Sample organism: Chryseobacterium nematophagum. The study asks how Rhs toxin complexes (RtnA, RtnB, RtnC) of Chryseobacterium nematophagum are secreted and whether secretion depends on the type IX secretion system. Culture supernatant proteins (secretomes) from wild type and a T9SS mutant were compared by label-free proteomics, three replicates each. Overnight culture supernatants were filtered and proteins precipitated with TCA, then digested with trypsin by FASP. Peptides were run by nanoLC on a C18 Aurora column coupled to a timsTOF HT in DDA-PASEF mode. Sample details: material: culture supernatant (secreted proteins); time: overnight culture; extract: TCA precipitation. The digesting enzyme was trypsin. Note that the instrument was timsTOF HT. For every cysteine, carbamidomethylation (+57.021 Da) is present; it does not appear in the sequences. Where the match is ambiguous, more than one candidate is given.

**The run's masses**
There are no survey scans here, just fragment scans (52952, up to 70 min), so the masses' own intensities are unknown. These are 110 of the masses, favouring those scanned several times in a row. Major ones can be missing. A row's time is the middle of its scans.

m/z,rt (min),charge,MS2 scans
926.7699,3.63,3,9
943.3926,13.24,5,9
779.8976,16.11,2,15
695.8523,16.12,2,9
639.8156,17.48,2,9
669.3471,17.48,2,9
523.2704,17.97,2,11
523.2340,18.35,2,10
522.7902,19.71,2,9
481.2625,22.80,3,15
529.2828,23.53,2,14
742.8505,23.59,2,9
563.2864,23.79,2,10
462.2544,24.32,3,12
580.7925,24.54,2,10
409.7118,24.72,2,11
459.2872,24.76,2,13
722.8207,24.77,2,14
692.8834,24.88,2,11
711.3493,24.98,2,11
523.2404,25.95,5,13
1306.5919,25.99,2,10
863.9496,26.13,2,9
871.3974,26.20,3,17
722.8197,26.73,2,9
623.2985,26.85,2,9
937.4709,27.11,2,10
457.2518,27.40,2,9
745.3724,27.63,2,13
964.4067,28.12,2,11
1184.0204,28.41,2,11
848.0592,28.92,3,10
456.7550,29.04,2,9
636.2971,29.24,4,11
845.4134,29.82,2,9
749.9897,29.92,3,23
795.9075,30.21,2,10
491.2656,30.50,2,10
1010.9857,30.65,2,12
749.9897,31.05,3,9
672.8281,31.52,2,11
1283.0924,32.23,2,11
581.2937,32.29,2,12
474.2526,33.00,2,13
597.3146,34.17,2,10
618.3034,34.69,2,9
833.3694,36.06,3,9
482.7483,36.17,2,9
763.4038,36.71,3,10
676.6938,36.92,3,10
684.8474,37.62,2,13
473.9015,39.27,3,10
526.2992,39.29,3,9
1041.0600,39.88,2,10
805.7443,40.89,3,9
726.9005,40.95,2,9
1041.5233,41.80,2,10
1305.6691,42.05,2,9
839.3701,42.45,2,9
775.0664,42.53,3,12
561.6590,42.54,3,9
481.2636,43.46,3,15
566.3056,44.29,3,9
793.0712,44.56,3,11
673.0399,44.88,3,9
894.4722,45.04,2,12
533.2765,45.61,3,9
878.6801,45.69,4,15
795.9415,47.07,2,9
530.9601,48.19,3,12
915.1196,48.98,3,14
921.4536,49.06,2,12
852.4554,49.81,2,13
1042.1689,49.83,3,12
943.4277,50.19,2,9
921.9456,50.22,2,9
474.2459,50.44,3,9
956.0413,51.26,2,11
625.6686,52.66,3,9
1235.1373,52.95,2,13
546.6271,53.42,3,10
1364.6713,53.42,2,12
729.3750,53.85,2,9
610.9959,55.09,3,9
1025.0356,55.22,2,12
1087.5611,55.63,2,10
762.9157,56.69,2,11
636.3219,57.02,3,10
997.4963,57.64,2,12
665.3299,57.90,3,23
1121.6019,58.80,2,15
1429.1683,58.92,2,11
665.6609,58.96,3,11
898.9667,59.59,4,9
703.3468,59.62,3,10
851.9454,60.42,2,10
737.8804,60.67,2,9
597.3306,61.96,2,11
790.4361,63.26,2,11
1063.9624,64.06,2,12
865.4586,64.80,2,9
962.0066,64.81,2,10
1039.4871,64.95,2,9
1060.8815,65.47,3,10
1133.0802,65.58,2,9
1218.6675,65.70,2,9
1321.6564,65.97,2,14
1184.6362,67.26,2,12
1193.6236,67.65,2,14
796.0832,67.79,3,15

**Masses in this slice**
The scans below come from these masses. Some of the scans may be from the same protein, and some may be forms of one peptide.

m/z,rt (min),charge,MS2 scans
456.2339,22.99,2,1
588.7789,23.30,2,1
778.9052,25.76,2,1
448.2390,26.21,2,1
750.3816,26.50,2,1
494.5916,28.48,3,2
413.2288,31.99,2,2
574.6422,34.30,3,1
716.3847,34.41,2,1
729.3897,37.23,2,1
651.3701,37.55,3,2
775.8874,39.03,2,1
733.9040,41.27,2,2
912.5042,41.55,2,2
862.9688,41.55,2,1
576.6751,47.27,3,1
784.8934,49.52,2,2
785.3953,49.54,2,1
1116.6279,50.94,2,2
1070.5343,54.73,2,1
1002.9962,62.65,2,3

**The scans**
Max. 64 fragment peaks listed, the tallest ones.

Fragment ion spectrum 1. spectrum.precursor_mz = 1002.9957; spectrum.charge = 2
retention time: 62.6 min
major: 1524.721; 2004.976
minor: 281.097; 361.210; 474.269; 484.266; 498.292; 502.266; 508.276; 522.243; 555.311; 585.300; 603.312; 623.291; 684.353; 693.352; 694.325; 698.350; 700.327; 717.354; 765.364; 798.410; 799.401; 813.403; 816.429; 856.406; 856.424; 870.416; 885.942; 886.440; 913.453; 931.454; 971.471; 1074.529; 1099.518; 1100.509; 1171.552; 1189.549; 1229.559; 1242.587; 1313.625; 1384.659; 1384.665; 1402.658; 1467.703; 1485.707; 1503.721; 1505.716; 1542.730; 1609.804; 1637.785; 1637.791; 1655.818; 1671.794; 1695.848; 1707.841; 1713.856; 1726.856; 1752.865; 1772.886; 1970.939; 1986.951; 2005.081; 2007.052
Assigned peaks:
y3 +DVK: 361.21
y4 +F: 508.28
y6 +NA: 693.35
y7 +Y: 856.42
y9 +AF: 1074.53
y10 +D: 1189.55
y12 +NV: 1402.66
y13 +T: 1503.72
y15 +PL: 1713.86
y16²⁺ +G: 885.94
b5: 502.27
b6 +T: 603.31
b7 +N: 717.35
b8 +V: 816.43
b9 +D: 931.45
y10-H2O: 1171.55
y12-H2O: 1384.66
y13-H2O: 1485.71
y15-H2O: 1695.85
y16-H2O: 1752.87
b6-H2O: 585.30
b7-NH3: 700.33
b8-H2O: 798.41
b8-NH3: 799.40
b9-H2O: 913.45
a5: 474.27
precursor: 2004.98
y16²⁺ 13C: 886.44
Peptide call: SFGPLTNVDAFYNAFDVK
Estimated confidence: 99%
Other contenders: none in contention
From: M13 family peptidase (D1632_14295, A0A3M7L7M8)

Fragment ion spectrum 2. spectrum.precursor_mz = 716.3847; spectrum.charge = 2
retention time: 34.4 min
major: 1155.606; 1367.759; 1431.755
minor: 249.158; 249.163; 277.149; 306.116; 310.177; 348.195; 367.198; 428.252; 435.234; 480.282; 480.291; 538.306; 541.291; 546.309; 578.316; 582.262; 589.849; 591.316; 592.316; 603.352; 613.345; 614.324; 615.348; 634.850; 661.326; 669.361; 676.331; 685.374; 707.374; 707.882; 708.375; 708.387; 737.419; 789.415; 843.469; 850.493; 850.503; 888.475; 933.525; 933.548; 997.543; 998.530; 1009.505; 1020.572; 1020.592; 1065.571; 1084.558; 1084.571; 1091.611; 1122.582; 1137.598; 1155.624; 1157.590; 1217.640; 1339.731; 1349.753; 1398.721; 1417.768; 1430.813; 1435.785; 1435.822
Assigned peaks:
y2 +YK: 310.18
y3 +G: 367.20
y4 +L: 480.28
y6 +KE: 737.42
y7 +L: 850.50
y8 +M(+15.99): 997.54
y9 +S: 1084.57
y10 +A: 1155.61
y10²⁺: 578.32
y11²⁺ +I: 634.85
b3 +YIA: 348.20
b5 +SM(+15.99): 582.26
b9: 1065.57
b10 +G: 1122.58
y5-H2O: 591.32
y8-CH4SO: 933.55
y9-CH4SO: 1020.57
y10-CH4SO: 1091.61
y10-H2O: 1137.60
y10-CH4SO²⁺: 546.31
a2: 249.16
precursor-H2O²⁺: 707.37
precursor: 1431.76
int(KELG): 428.25
precursor-H2O²⁺ 13C: 707.88
Peptide call: YIASM(+15.99)LKELGYK
Estimated confidence: 99%
Other contenders: none in contention
From: M13 family peptidase (D1632_14295, A0A3M7L7M8)

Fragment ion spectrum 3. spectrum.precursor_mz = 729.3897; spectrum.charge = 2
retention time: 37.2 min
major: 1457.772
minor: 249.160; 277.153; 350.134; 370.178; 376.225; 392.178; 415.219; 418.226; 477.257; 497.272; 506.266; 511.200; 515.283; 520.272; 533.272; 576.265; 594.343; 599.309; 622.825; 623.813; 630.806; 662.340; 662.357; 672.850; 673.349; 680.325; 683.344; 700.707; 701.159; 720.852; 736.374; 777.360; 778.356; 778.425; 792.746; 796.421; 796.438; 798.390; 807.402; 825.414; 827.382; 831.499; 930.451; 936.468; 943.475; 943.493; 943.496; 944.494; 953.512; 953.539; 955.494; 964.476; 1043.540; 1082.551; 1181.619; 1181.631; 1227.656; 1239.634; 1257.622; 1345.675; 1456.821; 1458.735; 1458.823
Assigned peaks:
y4: 418.23
y5 +P: 515.28
y6 +F: 662.36
y7 +Y: 825.41
y8 +K: 953.51
y8²⁺: 477.26
y9 +E: 1082.55
y10 +V: 1181.62
y11²⁺ +Y: 672.85
b2 +LY: 277.15
b3 +V: 376.23
b6 +EKY: 796.42
b7 +F: 943.49
y5-H2O: 497.27
y7-H2O: 807.40
y8-NH3: 936.47
y9-NH3²⁺: 533.27
b6-H2O: 778.43
a2: 249.16
precursor: 1457.77
int(YVE): 392.18
int(YVEK): 520.27
y11²⁺ 13C: 673.35
Peptide call: LYVEKYFPAEAK
Estimated confidence: 99%
Other contenders: none in contention
From: M13 family peptidase (D1632_14295, A0A3M7L7M8)

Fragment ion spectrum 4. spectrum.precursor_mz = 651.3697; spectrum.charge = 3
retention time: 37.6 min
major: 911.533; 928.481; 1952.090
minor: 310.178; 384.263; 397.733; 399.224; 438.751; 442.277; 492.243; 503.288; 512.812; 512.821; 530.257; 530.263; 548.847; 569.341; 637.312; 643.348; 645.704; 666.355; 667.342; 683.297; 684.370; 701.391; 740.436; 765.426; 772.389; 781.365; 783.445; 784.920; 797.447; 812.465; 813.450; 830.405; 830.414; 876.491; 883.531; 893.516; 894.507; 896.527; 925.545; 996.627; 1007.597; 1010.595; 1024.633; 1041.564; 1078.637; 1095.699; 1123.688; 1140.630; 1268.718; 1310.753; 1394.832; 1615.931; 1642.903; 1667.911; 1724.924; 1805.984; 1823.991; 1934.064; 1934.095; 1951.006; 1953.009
Assigned peaks:
y2 +YK: 310.18
y4 +GY: 530.26
y5 +I: 643.35
y6 +E: 772.39
y8 +VG: 928.48
y9 +I: 1041.56
y10 +V: 1140.63
y11 +K: 1268.72
y14²⁺ +NAD: 784.92
y15 +V: 1667.91
y16 +G: 1724.92
y17 +V: 1823.99
b4: 384.26
b6 +NA: 569.34
b7 +D: 684.37
b8 +K: 812.47
b9 +V: 911.53
b10²⁺ +I: 512.81
b11 +V: 1123.69
b15²⁺: 740.44
b16 +Y: 1642.90
b17 +Y: 1805.98
b7-H2O: 666.36
b7-NH3: 667.34
b8-H2O²⁺: 397.73
b9-H2O: 893.52
b9-NH3: 894.51
b10-NH3: 1007.60
b16-NH3²⁺: 813.45
a11: 1095.70
precursor: 1952.09
int(IVGE): 399.22
Peptide call: KVGVNADKVIVGEIGYYK
Estimated confidence: 99%
Other contenders: none in contention
From: M13 family peptidase (D1632_14295, A0A3M7L7M8)

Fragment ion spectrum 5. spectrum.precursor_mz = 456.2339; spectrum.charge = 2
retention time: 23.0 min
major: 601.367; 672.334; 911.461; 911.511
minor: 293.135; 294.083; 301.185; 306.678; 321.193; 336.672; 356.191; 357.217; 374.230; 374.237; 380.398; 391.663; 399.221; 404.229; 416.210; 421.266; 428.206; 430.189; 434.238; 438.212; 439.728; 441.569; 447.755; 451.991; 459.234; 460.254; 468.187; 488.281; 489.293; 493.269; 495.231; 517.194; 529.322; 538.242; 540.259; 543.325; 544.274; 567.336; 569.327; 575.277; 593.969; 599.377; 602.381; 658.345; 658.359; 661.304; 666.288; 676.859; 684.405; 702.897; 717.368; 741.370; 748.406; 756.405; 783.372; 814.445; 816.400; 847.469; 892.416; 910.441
Assigned peaks:
y3 +QVK: 374.24
y4 +N: 488.28
y5 +I: 601.37
y5²⁺: 301.19
y6 +M(+15.99): 748.41
b4: 538.24
b5 +Q: 666.29
y3-NH3: 357.22
y6-CH4SO: 684.41
precursor: 911.46
Peptide call: YM(+15.99)INQVK
Estimated confidence: 90%
Other contenders: none in contention
From: M13 family peptidase (D1632_14295, A0A3M7L7M8)

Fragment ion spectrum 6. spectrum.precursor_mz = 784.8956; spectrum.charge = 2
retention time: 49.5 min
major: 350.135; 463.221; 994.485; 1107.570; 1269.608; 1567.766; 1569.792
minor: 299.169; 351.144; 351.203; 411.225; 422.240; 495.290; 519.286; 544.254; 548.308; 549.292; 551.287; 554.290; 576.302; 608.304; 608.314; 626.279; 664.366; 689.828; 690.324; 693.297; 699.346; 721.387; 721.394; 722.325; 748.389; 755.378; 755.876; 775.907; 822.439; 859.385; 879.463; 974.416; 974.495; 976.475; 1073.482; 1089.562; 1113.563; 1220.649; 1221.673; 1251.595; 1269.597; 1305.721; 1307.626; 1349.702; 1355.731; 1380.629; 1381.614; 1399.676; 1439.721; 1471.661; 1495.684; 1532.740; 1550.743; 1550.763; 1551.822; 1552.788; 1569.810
Assigned peaks:
y3 +FGK: 351.20
y4 +A: 422.24
y5 +E: 551.29
y6 +G: 608.30
y7 +L: 721.39
y8 +T: 822.44
y9 +G: 879.46
b3 +GYE: 350.14
b4 +L: 463.22
b5 +I: 576.30
y10-NH3: 976.48
y11-NH3: 1089.56
a5: 548.31
precursor-H2O²⁺: 775.91
Peptide call: GYELINGTLGEAFGK
Estimated confidence: 90%
Other contenders: none in contention
From: M13 family peptidase (D1632_14295, A0A3M7L7M8)

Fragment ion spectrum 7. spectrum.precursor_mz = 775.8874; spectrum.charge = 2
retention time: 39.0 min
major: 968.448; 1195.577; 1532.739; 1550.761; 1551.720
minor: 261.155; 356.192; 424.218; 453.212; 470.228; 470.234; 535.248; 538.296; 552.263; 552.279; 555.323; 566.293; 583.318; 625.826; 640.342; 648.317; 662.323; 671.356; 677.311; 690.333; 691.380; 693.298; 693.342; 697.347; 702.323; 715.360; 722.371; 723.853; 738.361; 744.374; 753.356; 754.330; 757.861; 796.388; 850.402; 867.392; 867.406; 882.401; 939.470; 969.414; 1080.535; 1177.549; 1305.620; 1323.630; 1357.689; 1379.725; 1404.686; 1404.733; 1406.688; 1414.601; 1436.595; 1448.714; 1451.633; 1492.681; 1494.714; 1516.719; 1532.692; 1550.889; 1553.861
Assigned peaks:
y2 +NK: 261.16
y3 +Y: 424.22
y4 +Q: 552.28
y5 +W: 738.36
y6 +E: 867.41
y7 +T: 968.45
y9 +NI: 1195.58
y10 +Q: 1323.63
y10²⁺: 662.32
b3 +NLQ: 356.19
b4 +N: 470.23
b5 +I: 583.32
y4-NH3: 535.25
y9-H2O: 1177.55
y10-H2O: 1305.62
b4-NH3: 453.21
b5-NH3: 566.29
b7-NH3: 796.39
a5: 555.32
precursor: 1550.76
Peptide call: NLQNITEWQYNK
Estimated confidence: 99%
Other contenders: none in contention
From: M13 family peptidase (D1632_14295, A0A3M7L7M8)

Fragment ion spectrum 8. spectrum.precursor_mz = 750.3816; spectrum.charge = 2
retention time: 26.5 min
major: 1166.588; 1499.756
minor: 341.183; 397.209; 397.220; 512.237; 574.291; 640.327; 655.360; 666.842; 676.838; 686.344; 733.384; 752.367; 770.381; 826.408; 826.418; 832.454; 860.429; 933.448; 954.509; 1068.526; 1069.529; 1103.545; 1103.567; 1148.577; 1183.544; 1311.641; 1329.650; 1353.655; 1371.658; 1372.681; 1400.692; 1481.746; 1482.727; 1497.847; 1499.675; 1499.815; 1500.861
Assigned peaks:
y3 +YSK: 397.21
y4 +D: 512.24
y5 +K: 640.33
y6 +W: 826.41
y7 +K: 954.51
y8 +D: 1069.53
y9 +P: 1166.59
y10 +Y: 1329.65
y11 +A: 1400.69
b7: 860.43
b9 +KD: 1103.55
b11 +YS: 1353.66
y9-H2O: 1148.58
y10-H2O: 1311.64
precursor: 1499.76
int(PDK): 341.18
int(PDKWK): 655.36
int(PDKWKD): 770.38
Peptide call: VAYPDKWKDYSK
Estimated confidence: 99%
Other contenders: none in contention
From: M13 family peptidase (D1632_14295, A0A3M7L7M8)

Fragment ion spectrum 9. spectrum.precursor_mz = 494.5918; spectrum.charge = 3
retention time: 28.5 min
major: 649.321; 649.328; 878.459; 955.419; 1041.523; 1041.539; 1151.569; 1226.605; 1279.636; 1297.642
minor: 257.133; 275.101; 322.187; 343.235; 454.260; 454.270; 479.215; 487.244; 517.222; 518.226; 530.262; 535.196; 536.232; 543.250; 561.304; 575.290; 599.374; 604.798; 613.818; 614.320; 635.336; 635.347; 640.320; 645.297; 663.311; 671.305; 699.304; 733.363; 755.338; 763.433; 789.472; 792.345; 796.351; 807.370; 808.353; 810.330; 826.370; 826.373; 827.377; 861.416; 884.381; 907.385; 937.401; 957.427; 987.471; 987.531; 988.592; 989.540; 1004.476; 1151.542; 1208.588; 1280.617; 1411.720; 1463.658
Assigned peaks:
y3 +PVK: 343.24
y5 +YE: 635.34
y6 +K: 763.43
y7 +D: 878.46
y8 +Y: 1041.52
y10 +GQ: 1226.61
y11 +A: 1297.64
y11²⁺: 649.33
y4-H2O: 454.27
y9-H2O: 1151.57
y10-H2O: 1208.59
y10-H2O²⁺: 604.80
y11-H2O: 1279.64
y11-NH3: 1280.62
y11-H2O²⁺: 640.32
int(DKYE): 536.23
Peptide call: ALAGQYDKYEPVK
Estimated confidence: 99%
Other contenders: none in contention
From: M13 family peptidase (D1632_14295, A0A3M7L7M8)

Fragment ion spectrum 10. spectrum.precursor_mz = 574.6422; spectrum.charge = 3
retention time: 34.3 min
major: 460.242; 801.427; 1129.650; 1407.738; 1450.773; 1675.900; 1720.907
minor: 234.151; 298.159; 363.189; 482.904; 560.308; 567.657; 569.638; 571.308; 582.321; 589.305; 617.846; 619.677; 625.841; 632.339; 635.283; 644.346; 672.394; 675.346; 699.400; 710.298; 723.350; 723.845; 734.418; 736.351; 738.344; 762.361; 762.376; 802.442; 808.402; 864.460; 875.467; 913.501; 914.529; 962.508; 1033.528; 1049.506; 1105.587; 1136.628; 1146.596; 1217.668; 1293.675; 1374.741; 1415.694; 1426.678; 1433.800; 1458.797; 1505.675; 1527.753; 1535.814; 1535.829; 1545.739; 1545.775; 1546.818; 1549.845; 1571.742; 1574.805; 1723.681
Assigned peaks:
y3 +ESK: 363.19
y4 +P: 460.24
y6 +IV: 672.39
y8 +LE: 914.53
y10 +SK: 1129.65
y12 +DY: 1407.74
y13 +K: 1535.83
b6: 808.40
b2-NH3: 298.16
b9-NH3: 1146.60
Peptide call: WKDYSKLEIVPESK
Estimated confidence: 99%
Other contenders: none in contention
From: M13 family peptidase (D1632_14295, A0A3M7L7M8)

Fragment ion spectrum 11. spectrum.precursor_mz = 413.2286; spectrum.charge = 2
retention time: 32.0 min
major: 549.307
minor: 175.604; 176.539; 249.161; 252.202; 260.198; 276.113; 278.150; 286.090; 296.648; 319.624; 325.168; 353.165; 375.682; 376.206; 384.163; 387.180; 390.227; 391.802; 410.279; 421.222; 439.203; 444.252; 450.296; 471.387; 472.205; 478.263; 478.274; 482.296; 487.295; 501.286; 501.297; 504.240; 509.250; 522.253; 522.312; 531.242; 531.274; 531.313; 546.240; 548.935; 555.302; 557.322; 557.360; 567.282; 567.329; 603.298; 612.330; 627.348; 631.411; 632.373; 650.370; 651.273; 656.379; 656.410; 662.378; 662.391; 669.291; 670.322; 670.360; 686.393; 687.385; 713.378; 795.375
Assigned peaks:
y2 +LK: 260.20
y4 +SM: 478.27
y5 +A: 549.31
y6 +I: 662.39
a2: 249.16
Peptide call: YIASMLK
Estimated confidence: 95%
Other contenders: none in contention
From: M13 family peptidase (D1632_14295, A0A3M7L7M8)

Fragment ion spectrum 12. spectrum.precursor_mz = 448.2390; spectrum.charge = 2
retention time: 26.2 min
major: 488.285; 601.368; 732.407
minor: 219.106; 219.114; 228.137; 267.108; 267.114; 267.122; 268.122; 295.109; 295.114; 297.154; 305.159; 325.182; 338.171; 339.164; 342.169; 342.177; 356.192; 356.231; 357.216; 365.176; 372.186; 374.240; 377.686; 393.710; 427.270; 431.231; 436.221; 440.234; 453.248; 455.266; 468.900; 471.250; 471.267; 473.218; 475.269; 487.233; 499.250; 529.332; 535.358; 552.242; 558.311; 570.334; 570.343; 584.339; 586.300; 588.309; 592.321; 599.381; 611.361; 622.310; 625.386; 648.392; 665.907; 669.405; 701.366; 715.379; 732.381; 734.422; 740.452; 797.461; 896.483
Compared with scan 5, this peptide measures about 15.99 Da lighter. Shared peaks include scan 5's y3, y4 and y5. Shifted by that mass: that scan's y6 to 732.41.
Assigned peaks:
y3 +QVK: 374.24
y4 +N: 488.29
y5 +I: 601.37
y6 +M: 732.41
b2 +YM: 295.11
y3-H2O: 356.23
y3-NH3: 357.22
y4-NH3: 471.25
y5-NH3: 584.34
y6-NH3: 715.38
a2: 267.11
int(NQV): 342.18
int(INQ): 356.19
int(MINQ): 487.23
Peptide call: YMINQVK
Estimated confidence: 95%
Other contenders: none in contention
From: M13 family peptidase (D1632_14295, A0A3M7L7M8)

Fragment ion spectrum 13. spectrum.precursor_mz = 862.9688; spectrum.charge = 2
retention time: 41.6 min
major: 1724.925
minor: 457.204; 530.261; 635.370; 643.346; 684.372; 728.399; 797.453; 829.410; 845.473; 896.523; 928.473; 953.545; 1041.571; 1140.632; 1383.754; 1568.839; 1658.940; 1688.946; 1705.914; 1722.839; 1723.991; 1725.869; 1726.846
Against scan 4, the neutral mass is about 227.16 Da lighter. Shared peaks include scan 4's y4, y5, y8, y9 and y10. Shifted by that mass: scan 4's b7 to 457.20 (b5 here), b9 to 684.37 (b7 here), b11 to 896.52 (b9 here).
Assigned peaks:
y4: 530.26
y5 +I: 643.35
y7 +GE: 829.41
y8 +V: 928.47
y9 +I: 1041.57
y10 +V: 1140.63
y12 +DK: 1383.75
y14 +NA: 1568.84
b5: 457.20
b7 +KV: 684.37
b8 +I: 797.45
b9 +V: 896.52
b10 +G: 953.55
precursor: 1724.93
Peptide call: GVNADKVIVGEIGYYK
Estimated confidence: 99%
Other contenders: none in contention
From: M13 family peptidase (D1632_14295, A0A3M7L7M8)

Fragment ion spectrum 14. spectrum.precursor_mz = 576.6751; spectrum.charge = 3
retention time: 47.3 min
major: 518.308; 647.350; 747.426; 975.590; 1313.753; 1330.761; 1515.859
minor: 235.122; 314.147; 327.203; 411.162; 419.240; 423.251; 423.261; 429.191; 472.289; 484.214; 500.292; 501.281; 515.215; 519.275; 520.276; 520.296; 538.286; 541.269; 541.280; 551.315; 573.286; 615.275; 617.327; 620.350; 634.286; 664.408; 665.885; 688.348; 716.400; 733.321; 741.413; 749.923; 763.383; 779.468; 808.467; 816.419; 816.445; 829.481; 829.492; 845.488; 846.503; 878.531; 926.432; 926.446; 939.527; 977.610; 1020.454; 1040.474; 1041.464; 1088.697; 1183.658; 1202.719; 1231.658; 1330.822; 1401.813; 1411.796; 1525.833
Assigned peaks:
y3 +YLK: 423.26
y4 +D: 538.29
y6 +IK: 779.47
y7 +V: 878.53
y8 +P: 975.59
y10 +NL: 1202.72
y11 +Q: 1330.76
y11²⁺: 665.89
y12 +A: 1401.81
y13 +N: 1515.86
b3 +LVN: 327.20
y4-H2O: 520.28
y11-NH3: 1313.75
y13-NH3²⁺: 749.92
int(NAQ): 314.15
int(PVIKDY): 716.40
Peptide call: LVNAQNLPVIKDYLK
Estimated confidence: 99%
Other contenders: none in contention
From: M13 family peptidase (D1632_14295, A0A3M7L7M8)

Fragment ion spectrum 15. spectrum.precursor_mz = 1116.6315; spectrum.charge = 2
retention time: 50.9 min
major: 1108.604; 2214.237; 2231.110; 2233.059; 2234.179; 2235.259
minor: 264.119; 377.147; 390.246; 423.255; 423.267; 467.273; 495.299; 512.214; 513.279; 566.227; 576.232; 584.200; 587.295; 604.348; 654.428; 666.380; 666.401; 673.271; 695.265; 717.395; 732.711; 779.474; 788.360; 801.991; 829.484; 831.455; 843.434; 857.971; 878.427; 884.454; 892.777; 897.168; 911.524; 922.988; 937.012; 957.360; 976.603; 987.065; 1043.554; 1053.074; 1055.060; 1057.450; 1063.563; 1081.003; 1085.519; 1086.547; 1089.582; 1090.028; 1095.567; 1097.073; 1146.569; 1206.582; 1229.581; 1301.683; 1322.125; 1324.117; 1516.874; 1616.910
Assigned peaks:
y3 +YLK: 423.26
y5 +KD: 666.38
y6 +I: 779.47
b3 +NFD: 377.15
b6 +KLV: 717.40
b18²⁺: 1043.55
b8-H2O: 884.45
Peptide call: NFDKLVNAQNLPVIKDYLK
Estimated confidence: 90%
Other contenders: none in contention
From: M13 family peptidase (D1632_14295, A0A3M7L7M8)

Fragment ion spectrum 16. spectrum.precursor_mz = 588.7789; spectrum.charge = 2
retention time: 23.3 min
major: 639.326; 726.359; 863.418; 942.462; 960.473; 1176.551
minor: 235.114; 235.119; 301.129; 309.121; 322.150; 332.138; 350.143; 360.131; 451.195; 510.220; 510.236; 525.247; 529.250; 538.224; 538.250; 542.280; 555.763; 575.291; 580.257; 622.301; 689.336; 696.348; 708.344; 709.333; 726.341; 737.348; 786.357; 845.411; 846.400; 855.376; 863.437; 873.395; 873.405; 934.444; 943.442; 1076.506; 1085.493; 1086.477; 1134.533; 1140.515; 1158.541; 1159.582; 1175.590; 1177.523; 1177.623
Assigned peaks:
y4: 542.28
y5 +P: 639.33
y6 +S: 726.36
y7 +H: 863.42
y8 +P: 960.47
y9²⁺ +D: 538.25
b4: 451.20
b5 +S: 538.22
b8 +PGY: 855.38
y4-NH3: 525.25
y5-NH3: 622.30
y6-H2O: 708.34
y6-NH3: 709.33
y7-H2O: 845.41
y7-NH3: 846.40
y8-H2O: 942.46
y8-NH3: 943.44
y9-H2O²⁺: 529.25
precursor-NH3²⁺: 580.26
precursor: 1176.55
int(PH): 235.12
int(PHS): 322.15
Peptide call: TDPHSPGYFR
Estimated confidence: 99%
Other contenders: none in contention
From: M13 family peptidase (D1632_14295, A0A3M7L7M8)

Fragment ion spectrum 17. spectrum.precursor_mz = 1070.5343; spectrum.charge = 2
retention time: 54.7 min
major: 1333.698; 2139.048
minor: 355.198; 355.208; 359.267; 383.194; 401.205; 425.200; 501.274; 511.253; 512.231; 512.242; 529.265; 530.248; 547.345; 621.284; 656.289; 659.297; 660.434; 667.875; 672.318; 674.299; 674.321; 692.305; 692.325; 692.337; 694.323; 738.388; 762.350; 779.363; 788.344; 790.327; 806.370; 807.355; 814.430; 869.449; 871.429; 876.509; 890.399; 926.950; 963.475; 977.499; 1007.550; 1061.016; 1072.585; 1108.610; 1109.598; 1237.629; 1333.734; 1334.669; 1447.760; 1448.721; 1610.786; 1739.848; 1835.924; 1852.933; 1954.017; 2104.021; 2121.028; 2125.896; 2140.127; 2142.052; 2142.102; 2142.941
Assigned peaks:
y3 +LVK: 359.27
y5 +ST: 547.35
y6 +L: 660.43
y8 +SE: 876.51
y9 +M: 1007.55
y10 +T: 1108.61
y12 +PQ: 1333.70
y13 +N(+0.98): 1448.72
y15 +QY: 1739.85
y16 +L: 1852.93
y17 +T: 1954.02
y17²⁺: 977.50
b4: 401.21
b5 +Q: 529.27
b6 +Y: 692.33
b7 +N(+0.98): 807.36
y16-NH3: 1835.92
b4-H2O: 383.19
b5-H2O: 511.25
b5-NH3: 512.23
b6-H2O: 674.32
b7-NH3: 790.33
a7: 779.36
Peptide call: DATLQYN(+0.98)PQTMSELSTLVK
Estimated confidence: 98%
Other contenders: none in contention
From: M13 family peptidase (D1632_14295, A0A3M7L7M8)

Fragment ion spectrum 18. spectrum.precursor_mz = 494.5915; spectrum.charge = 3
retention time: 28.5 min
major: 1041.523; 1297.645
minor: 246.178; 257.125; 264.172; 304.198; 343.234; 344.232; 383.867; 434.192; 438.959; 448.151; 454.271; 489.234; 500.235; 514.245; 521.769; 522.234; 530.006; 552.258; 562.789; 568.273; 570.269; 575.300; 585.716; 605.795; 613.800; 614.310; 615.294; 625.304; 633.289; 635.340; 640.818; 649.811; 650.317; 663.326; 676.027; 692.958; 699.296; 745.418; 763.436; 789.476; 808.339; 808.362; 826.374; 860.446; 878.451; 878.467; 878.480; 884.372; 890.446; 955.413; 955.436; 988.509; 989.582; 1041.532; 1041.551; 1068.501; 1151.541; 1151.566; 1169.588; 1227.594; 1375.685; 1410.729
Same precursor as scan 9 and at about the same time. The peaks in common include scan 9's y3, y5, y6, y7, y8 and y11.
Assigned peaks:
y2 +VK: 246.18
y3 +P: 343.23
y5 +YE: 635.34
y6 +K: 763.44
y7 +D: 878.47
y8 +Y: 1041.52
y9 +Q: 1169.59
y10²⁺ +G: 613.80
y11 +A: 1297.65
y12 +L: 1410.73
b10²⁺: 570.27
y4-H2O: 454.27
y6-H2O: 745.42
y7-H2O: 860.45
y9-H2O: 1151.57
y11-NH3²⁺: 640.82
int(AGQ): 257.13
int(YEPV): 489.23
Peptide call: ALAGQYDKYEPVK
Estimated confidence: 99%
Other contenders: none in contention
From: M13 family peptidase (D1632_14295, A0A3M7L7M8)

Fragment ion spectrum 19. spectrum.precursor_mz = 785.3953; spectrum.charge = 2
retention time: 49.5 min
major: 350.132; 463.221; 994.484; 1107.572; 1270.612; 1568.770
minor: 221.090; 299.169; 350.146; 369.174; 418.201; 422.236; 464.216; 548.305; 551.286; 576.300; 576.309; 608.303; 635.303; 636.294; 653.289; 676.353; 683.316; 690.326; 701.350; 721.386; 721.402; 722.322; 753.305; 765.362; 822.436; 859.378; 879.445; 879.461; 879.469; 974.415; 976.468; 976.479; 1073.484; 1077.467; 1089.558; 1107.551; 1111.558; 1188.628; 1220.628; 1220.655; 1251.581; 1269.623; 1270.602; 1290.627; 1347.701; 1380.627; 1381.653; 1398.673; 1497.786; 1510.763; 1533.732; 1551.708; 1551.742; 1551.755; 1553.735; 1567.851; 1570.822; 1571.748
Relative to scan 6, the neutral mass is about 1.00 Da heavier. The peaks in common include scan 6's b4, b5, y4, y5, y6, y7, y8 and y9.
Assigned peaks:
y4: 422.24
y5 +E: 551.29
y6 +G: 608.30
y7 +L: 721.39
y8 +T: 822.44
y9 +G: 879.46
y10 +N(+0.98): 994.48
y11 +I: 1107.57
y12 +L: 1220.66
b2 +GY: 221.09
b3 +E: 350.13
b4 +L: 463.22
b5 +I: 576.30
y10-H2O: 976.48
y11-H2O: 1089.56
a5: 548.31
Peptide call: GYELIN(+0.98)GTLGEAFGK
Estimated confidence: 99%
Other contenders: none in contention
From: M13 family peptidase (D1632_14295, A0A3M7L7M8)

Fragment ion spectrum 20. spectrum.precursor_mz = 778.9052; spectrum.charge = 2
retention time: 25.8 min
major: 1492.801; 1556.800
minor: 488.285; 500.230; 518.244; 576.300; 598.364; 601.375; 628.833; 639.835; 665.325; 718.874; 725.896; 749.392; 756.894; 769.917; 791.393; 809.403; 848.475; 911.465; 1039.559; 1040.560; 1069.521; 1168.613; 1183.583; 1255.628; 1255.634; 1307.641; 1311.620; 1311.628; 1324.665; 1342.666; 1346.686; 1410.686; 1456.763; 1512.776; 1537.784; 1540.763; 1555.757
Against scan 5, this peptide measures about 645.34 Da heavier. The peaks in common include that scan's y4 and y5. Moved by the same mass: scan 5's b5 to 1311.63 (b11 here).
Assigned peaks:
y4: 488.29
y5 +I: 601.38
y7 +YM(+15.99): 911.47
y8 +K: 1039.56
y9 +E: 1168.61
y10 +S: 1255.63
y11 +S: 1342.67
b5: 518.24
b7 +KY: 809.40
b9 +M(+15.99)I: 1069.52
b11 +NQ: 1311.63
b12 +V: 1410.69
y11-H2O: 1324.67
b5-H2O: 500.23
b7-H2O: 791.39
b12-CH4SO: 1346.69
precursor: 1556.80
y8 13C: 1040.56
Peptide call: TLSSEKYM(+15.99)INQVK
Estimated confidence: 99%
Other contenders: none in contention
From: M13 family peptidase (D1632_14295, A0A3M7L7M8)

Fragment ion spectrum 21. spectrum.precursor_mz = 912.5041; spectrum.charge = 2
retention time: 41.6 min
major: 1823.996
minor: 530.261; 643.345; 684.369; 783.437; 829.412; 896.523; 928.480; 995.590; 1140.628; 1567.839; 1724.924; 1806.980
Against scan 13, this peptide measures about 99.07 Da heavier. Shared peaks include scan 13's y4, y5, y7, y8 and y10. Moved by the same mass: that scan's b7 to 783.44 (b8 here), b8 to 896.52 (b9 here), b9 to 995.59 (b10 here).
Assigned peaks:
y4: 530.26
y5 +I: 643.35
y7 +GE: 829.41
y8 +V: 928.48
y10 +VI: 1140.63
y16: 1724.92
b7: 684.37
b8 +V: 783.44
b9 +I: 896.52
b10 +V: 995.59
precursor: 1824.00
Peptide call: VGVNADKVIVGEIGYYK
Estimated confidence: 90%
Other contenders: none in contention
From: M13 family peptidase (D1632_14295, A0A3M7L7M8)

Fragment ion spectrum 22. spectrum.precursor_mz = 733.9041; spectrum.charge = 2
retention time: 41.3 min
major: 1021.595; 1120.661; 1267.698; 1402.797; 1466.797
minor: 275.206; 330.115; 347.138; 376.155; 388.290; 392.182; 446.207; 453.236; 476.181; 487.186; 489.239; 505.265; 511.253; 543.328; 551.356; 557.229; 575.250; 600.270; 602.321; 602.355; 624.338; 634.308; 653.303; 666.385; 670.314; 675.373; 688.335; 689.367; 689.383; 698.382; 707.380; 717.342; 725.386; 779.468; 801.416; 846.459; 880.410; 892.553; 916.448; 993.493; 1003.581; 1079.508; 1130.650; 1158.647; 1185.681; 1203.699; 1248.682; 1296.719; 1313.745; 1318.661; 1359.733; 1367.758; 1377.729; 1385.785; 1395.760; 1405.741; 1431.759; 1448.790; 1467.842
Assigned peaks:
y2 +KK: 275.21
y3 +L: 388.29
y4 +Y: 551.36
y5 +D: 666.39
y6 +I: 779.47
y7 +L: 892.55
y8 +E: 1021.60
y9 +V: 1120.66
y10 +M(+15.99): 1267.70
y11 +Q: 1395.76
y11²⁺: 698.38
b3 +AQM(+15.99): 347.14
b4 +V: 446.21
b5 +E: 575.25
b6 +L: 688.34
b7 +I: 801.42
b8 +D: 916.45
b9 +Y: 1079.51
y8-H2O: 1003.58
y10-CH4SO: 1203.70
y11-H2O²⁺: 689.38
b3-NH3: 330.12
b5-CH4SO: 511.25
b6-CH4SO: 624.34
precursor-NH3²⁺: 725.39
precursor: 1466.80
int(M(+15.99)VE): 376.16
int(IDY): 392.18
int(M(+15.99)VEL): 489.24
int(LIDY): 505.27
Peptide call: AQM(+15.99)VELIDYLKK
Estimated confidence: 99%
Other contenders: none in contention
From: M13 family peptidase (D1632_14295, A0A3M7L7M8)

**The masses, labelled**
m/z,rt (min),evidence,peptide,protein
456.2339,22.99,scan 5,YM(+15.99)INQVK,M13 family peptidase (A0A3M7L7M8)
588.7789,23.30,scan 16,TDPHSPGYFR,M13 family peptidase (A0A3M7L7M8)
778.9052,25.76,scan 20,TLSSEKYM(+15.99)INQVK,M13 family peptidase (A0A3M7L7M8)
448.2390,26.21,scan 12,YMINQVK,M13 family peptidase (A0A3M7L7M8)
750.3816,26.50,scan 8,VAYPDKWKDYSK,M13 family peptidase (A0A3M7L7M8)
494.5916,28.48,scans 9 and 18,ALAGQYDKYEPVK,M13 family peptidase (A0A3M7L7M8)
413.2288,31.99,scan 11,YIASMLK,M13 family peptidase (A0A3M7L7M8)
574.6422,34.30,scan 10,WKDYSKLEIVPESK,M13 family peptidase (A0A3M7L7M8)
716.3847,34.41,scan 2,YIASM(+15.99)LKELGYK,M13 family peptidase (A0A3M7L7M8)
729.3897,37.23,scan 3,LYVEKYFPAEAK,M13 family peptidase (A0A3M7L7M8)
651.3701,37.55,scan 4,KVGVNADKVIVGEIGYYK,M13 family peptidase (A0A3M7L7M8)
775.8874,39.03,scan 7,NLQNITEWQYNK,M13 family peptidase (A0A3M7L7M8)
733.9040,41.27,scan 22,AQM(+15.99)VELIDYLKK,M13 family peptidase (A0A3M7L7M8)
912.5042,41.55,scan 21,VGVNADKVIVGEIGYYK,M13 family peptidase (A0A3M7L7M8)
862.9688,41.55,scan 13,GVNADKVIVGEIGYYK,M13 family peptidase (A0A3M7L7M8)
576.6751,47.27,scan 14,LVNAQNLPVIKDYLK,M13 family peptidase (A0A3M7L7M8)
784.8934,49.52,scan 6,GYELINGTLGEAFGK,M13 family peptidase (A0A3M7L7M8)
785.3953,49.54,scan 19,GYELIN(+0.98)GTLGEAFGK,M13 family peptidase (A0A3M7L7M8)
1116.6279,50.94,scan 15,NFDKLVNAQNLPVIKDYLK,M13 family peptidase (A0A3M7L7M8)
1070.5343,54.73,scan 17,DATLQYN(+0.98)PQTMSELSTLVK,M13 family peptidase (A0A3M7L7M8)
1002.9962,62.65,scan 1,SFGPLTNVDAFYNAFDVK,M13 family peptidase (A0A3M7L7M8)

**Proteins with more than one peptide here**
- Scans 1, 2, 3, 4, 5, 6, 7, 8, 9, 10, 11, 12, 13, 14, 15, 16, 17, 18, 19, 20, 21 and 22: 19 peptides of M13 family peptidase (D1632_14295, A0A3M7L7M8). These scans cover residues 209-220, 248-266, 276-312, 352-390, 421-440, 447-458, 558-570 and 629-669 of its 685 residues.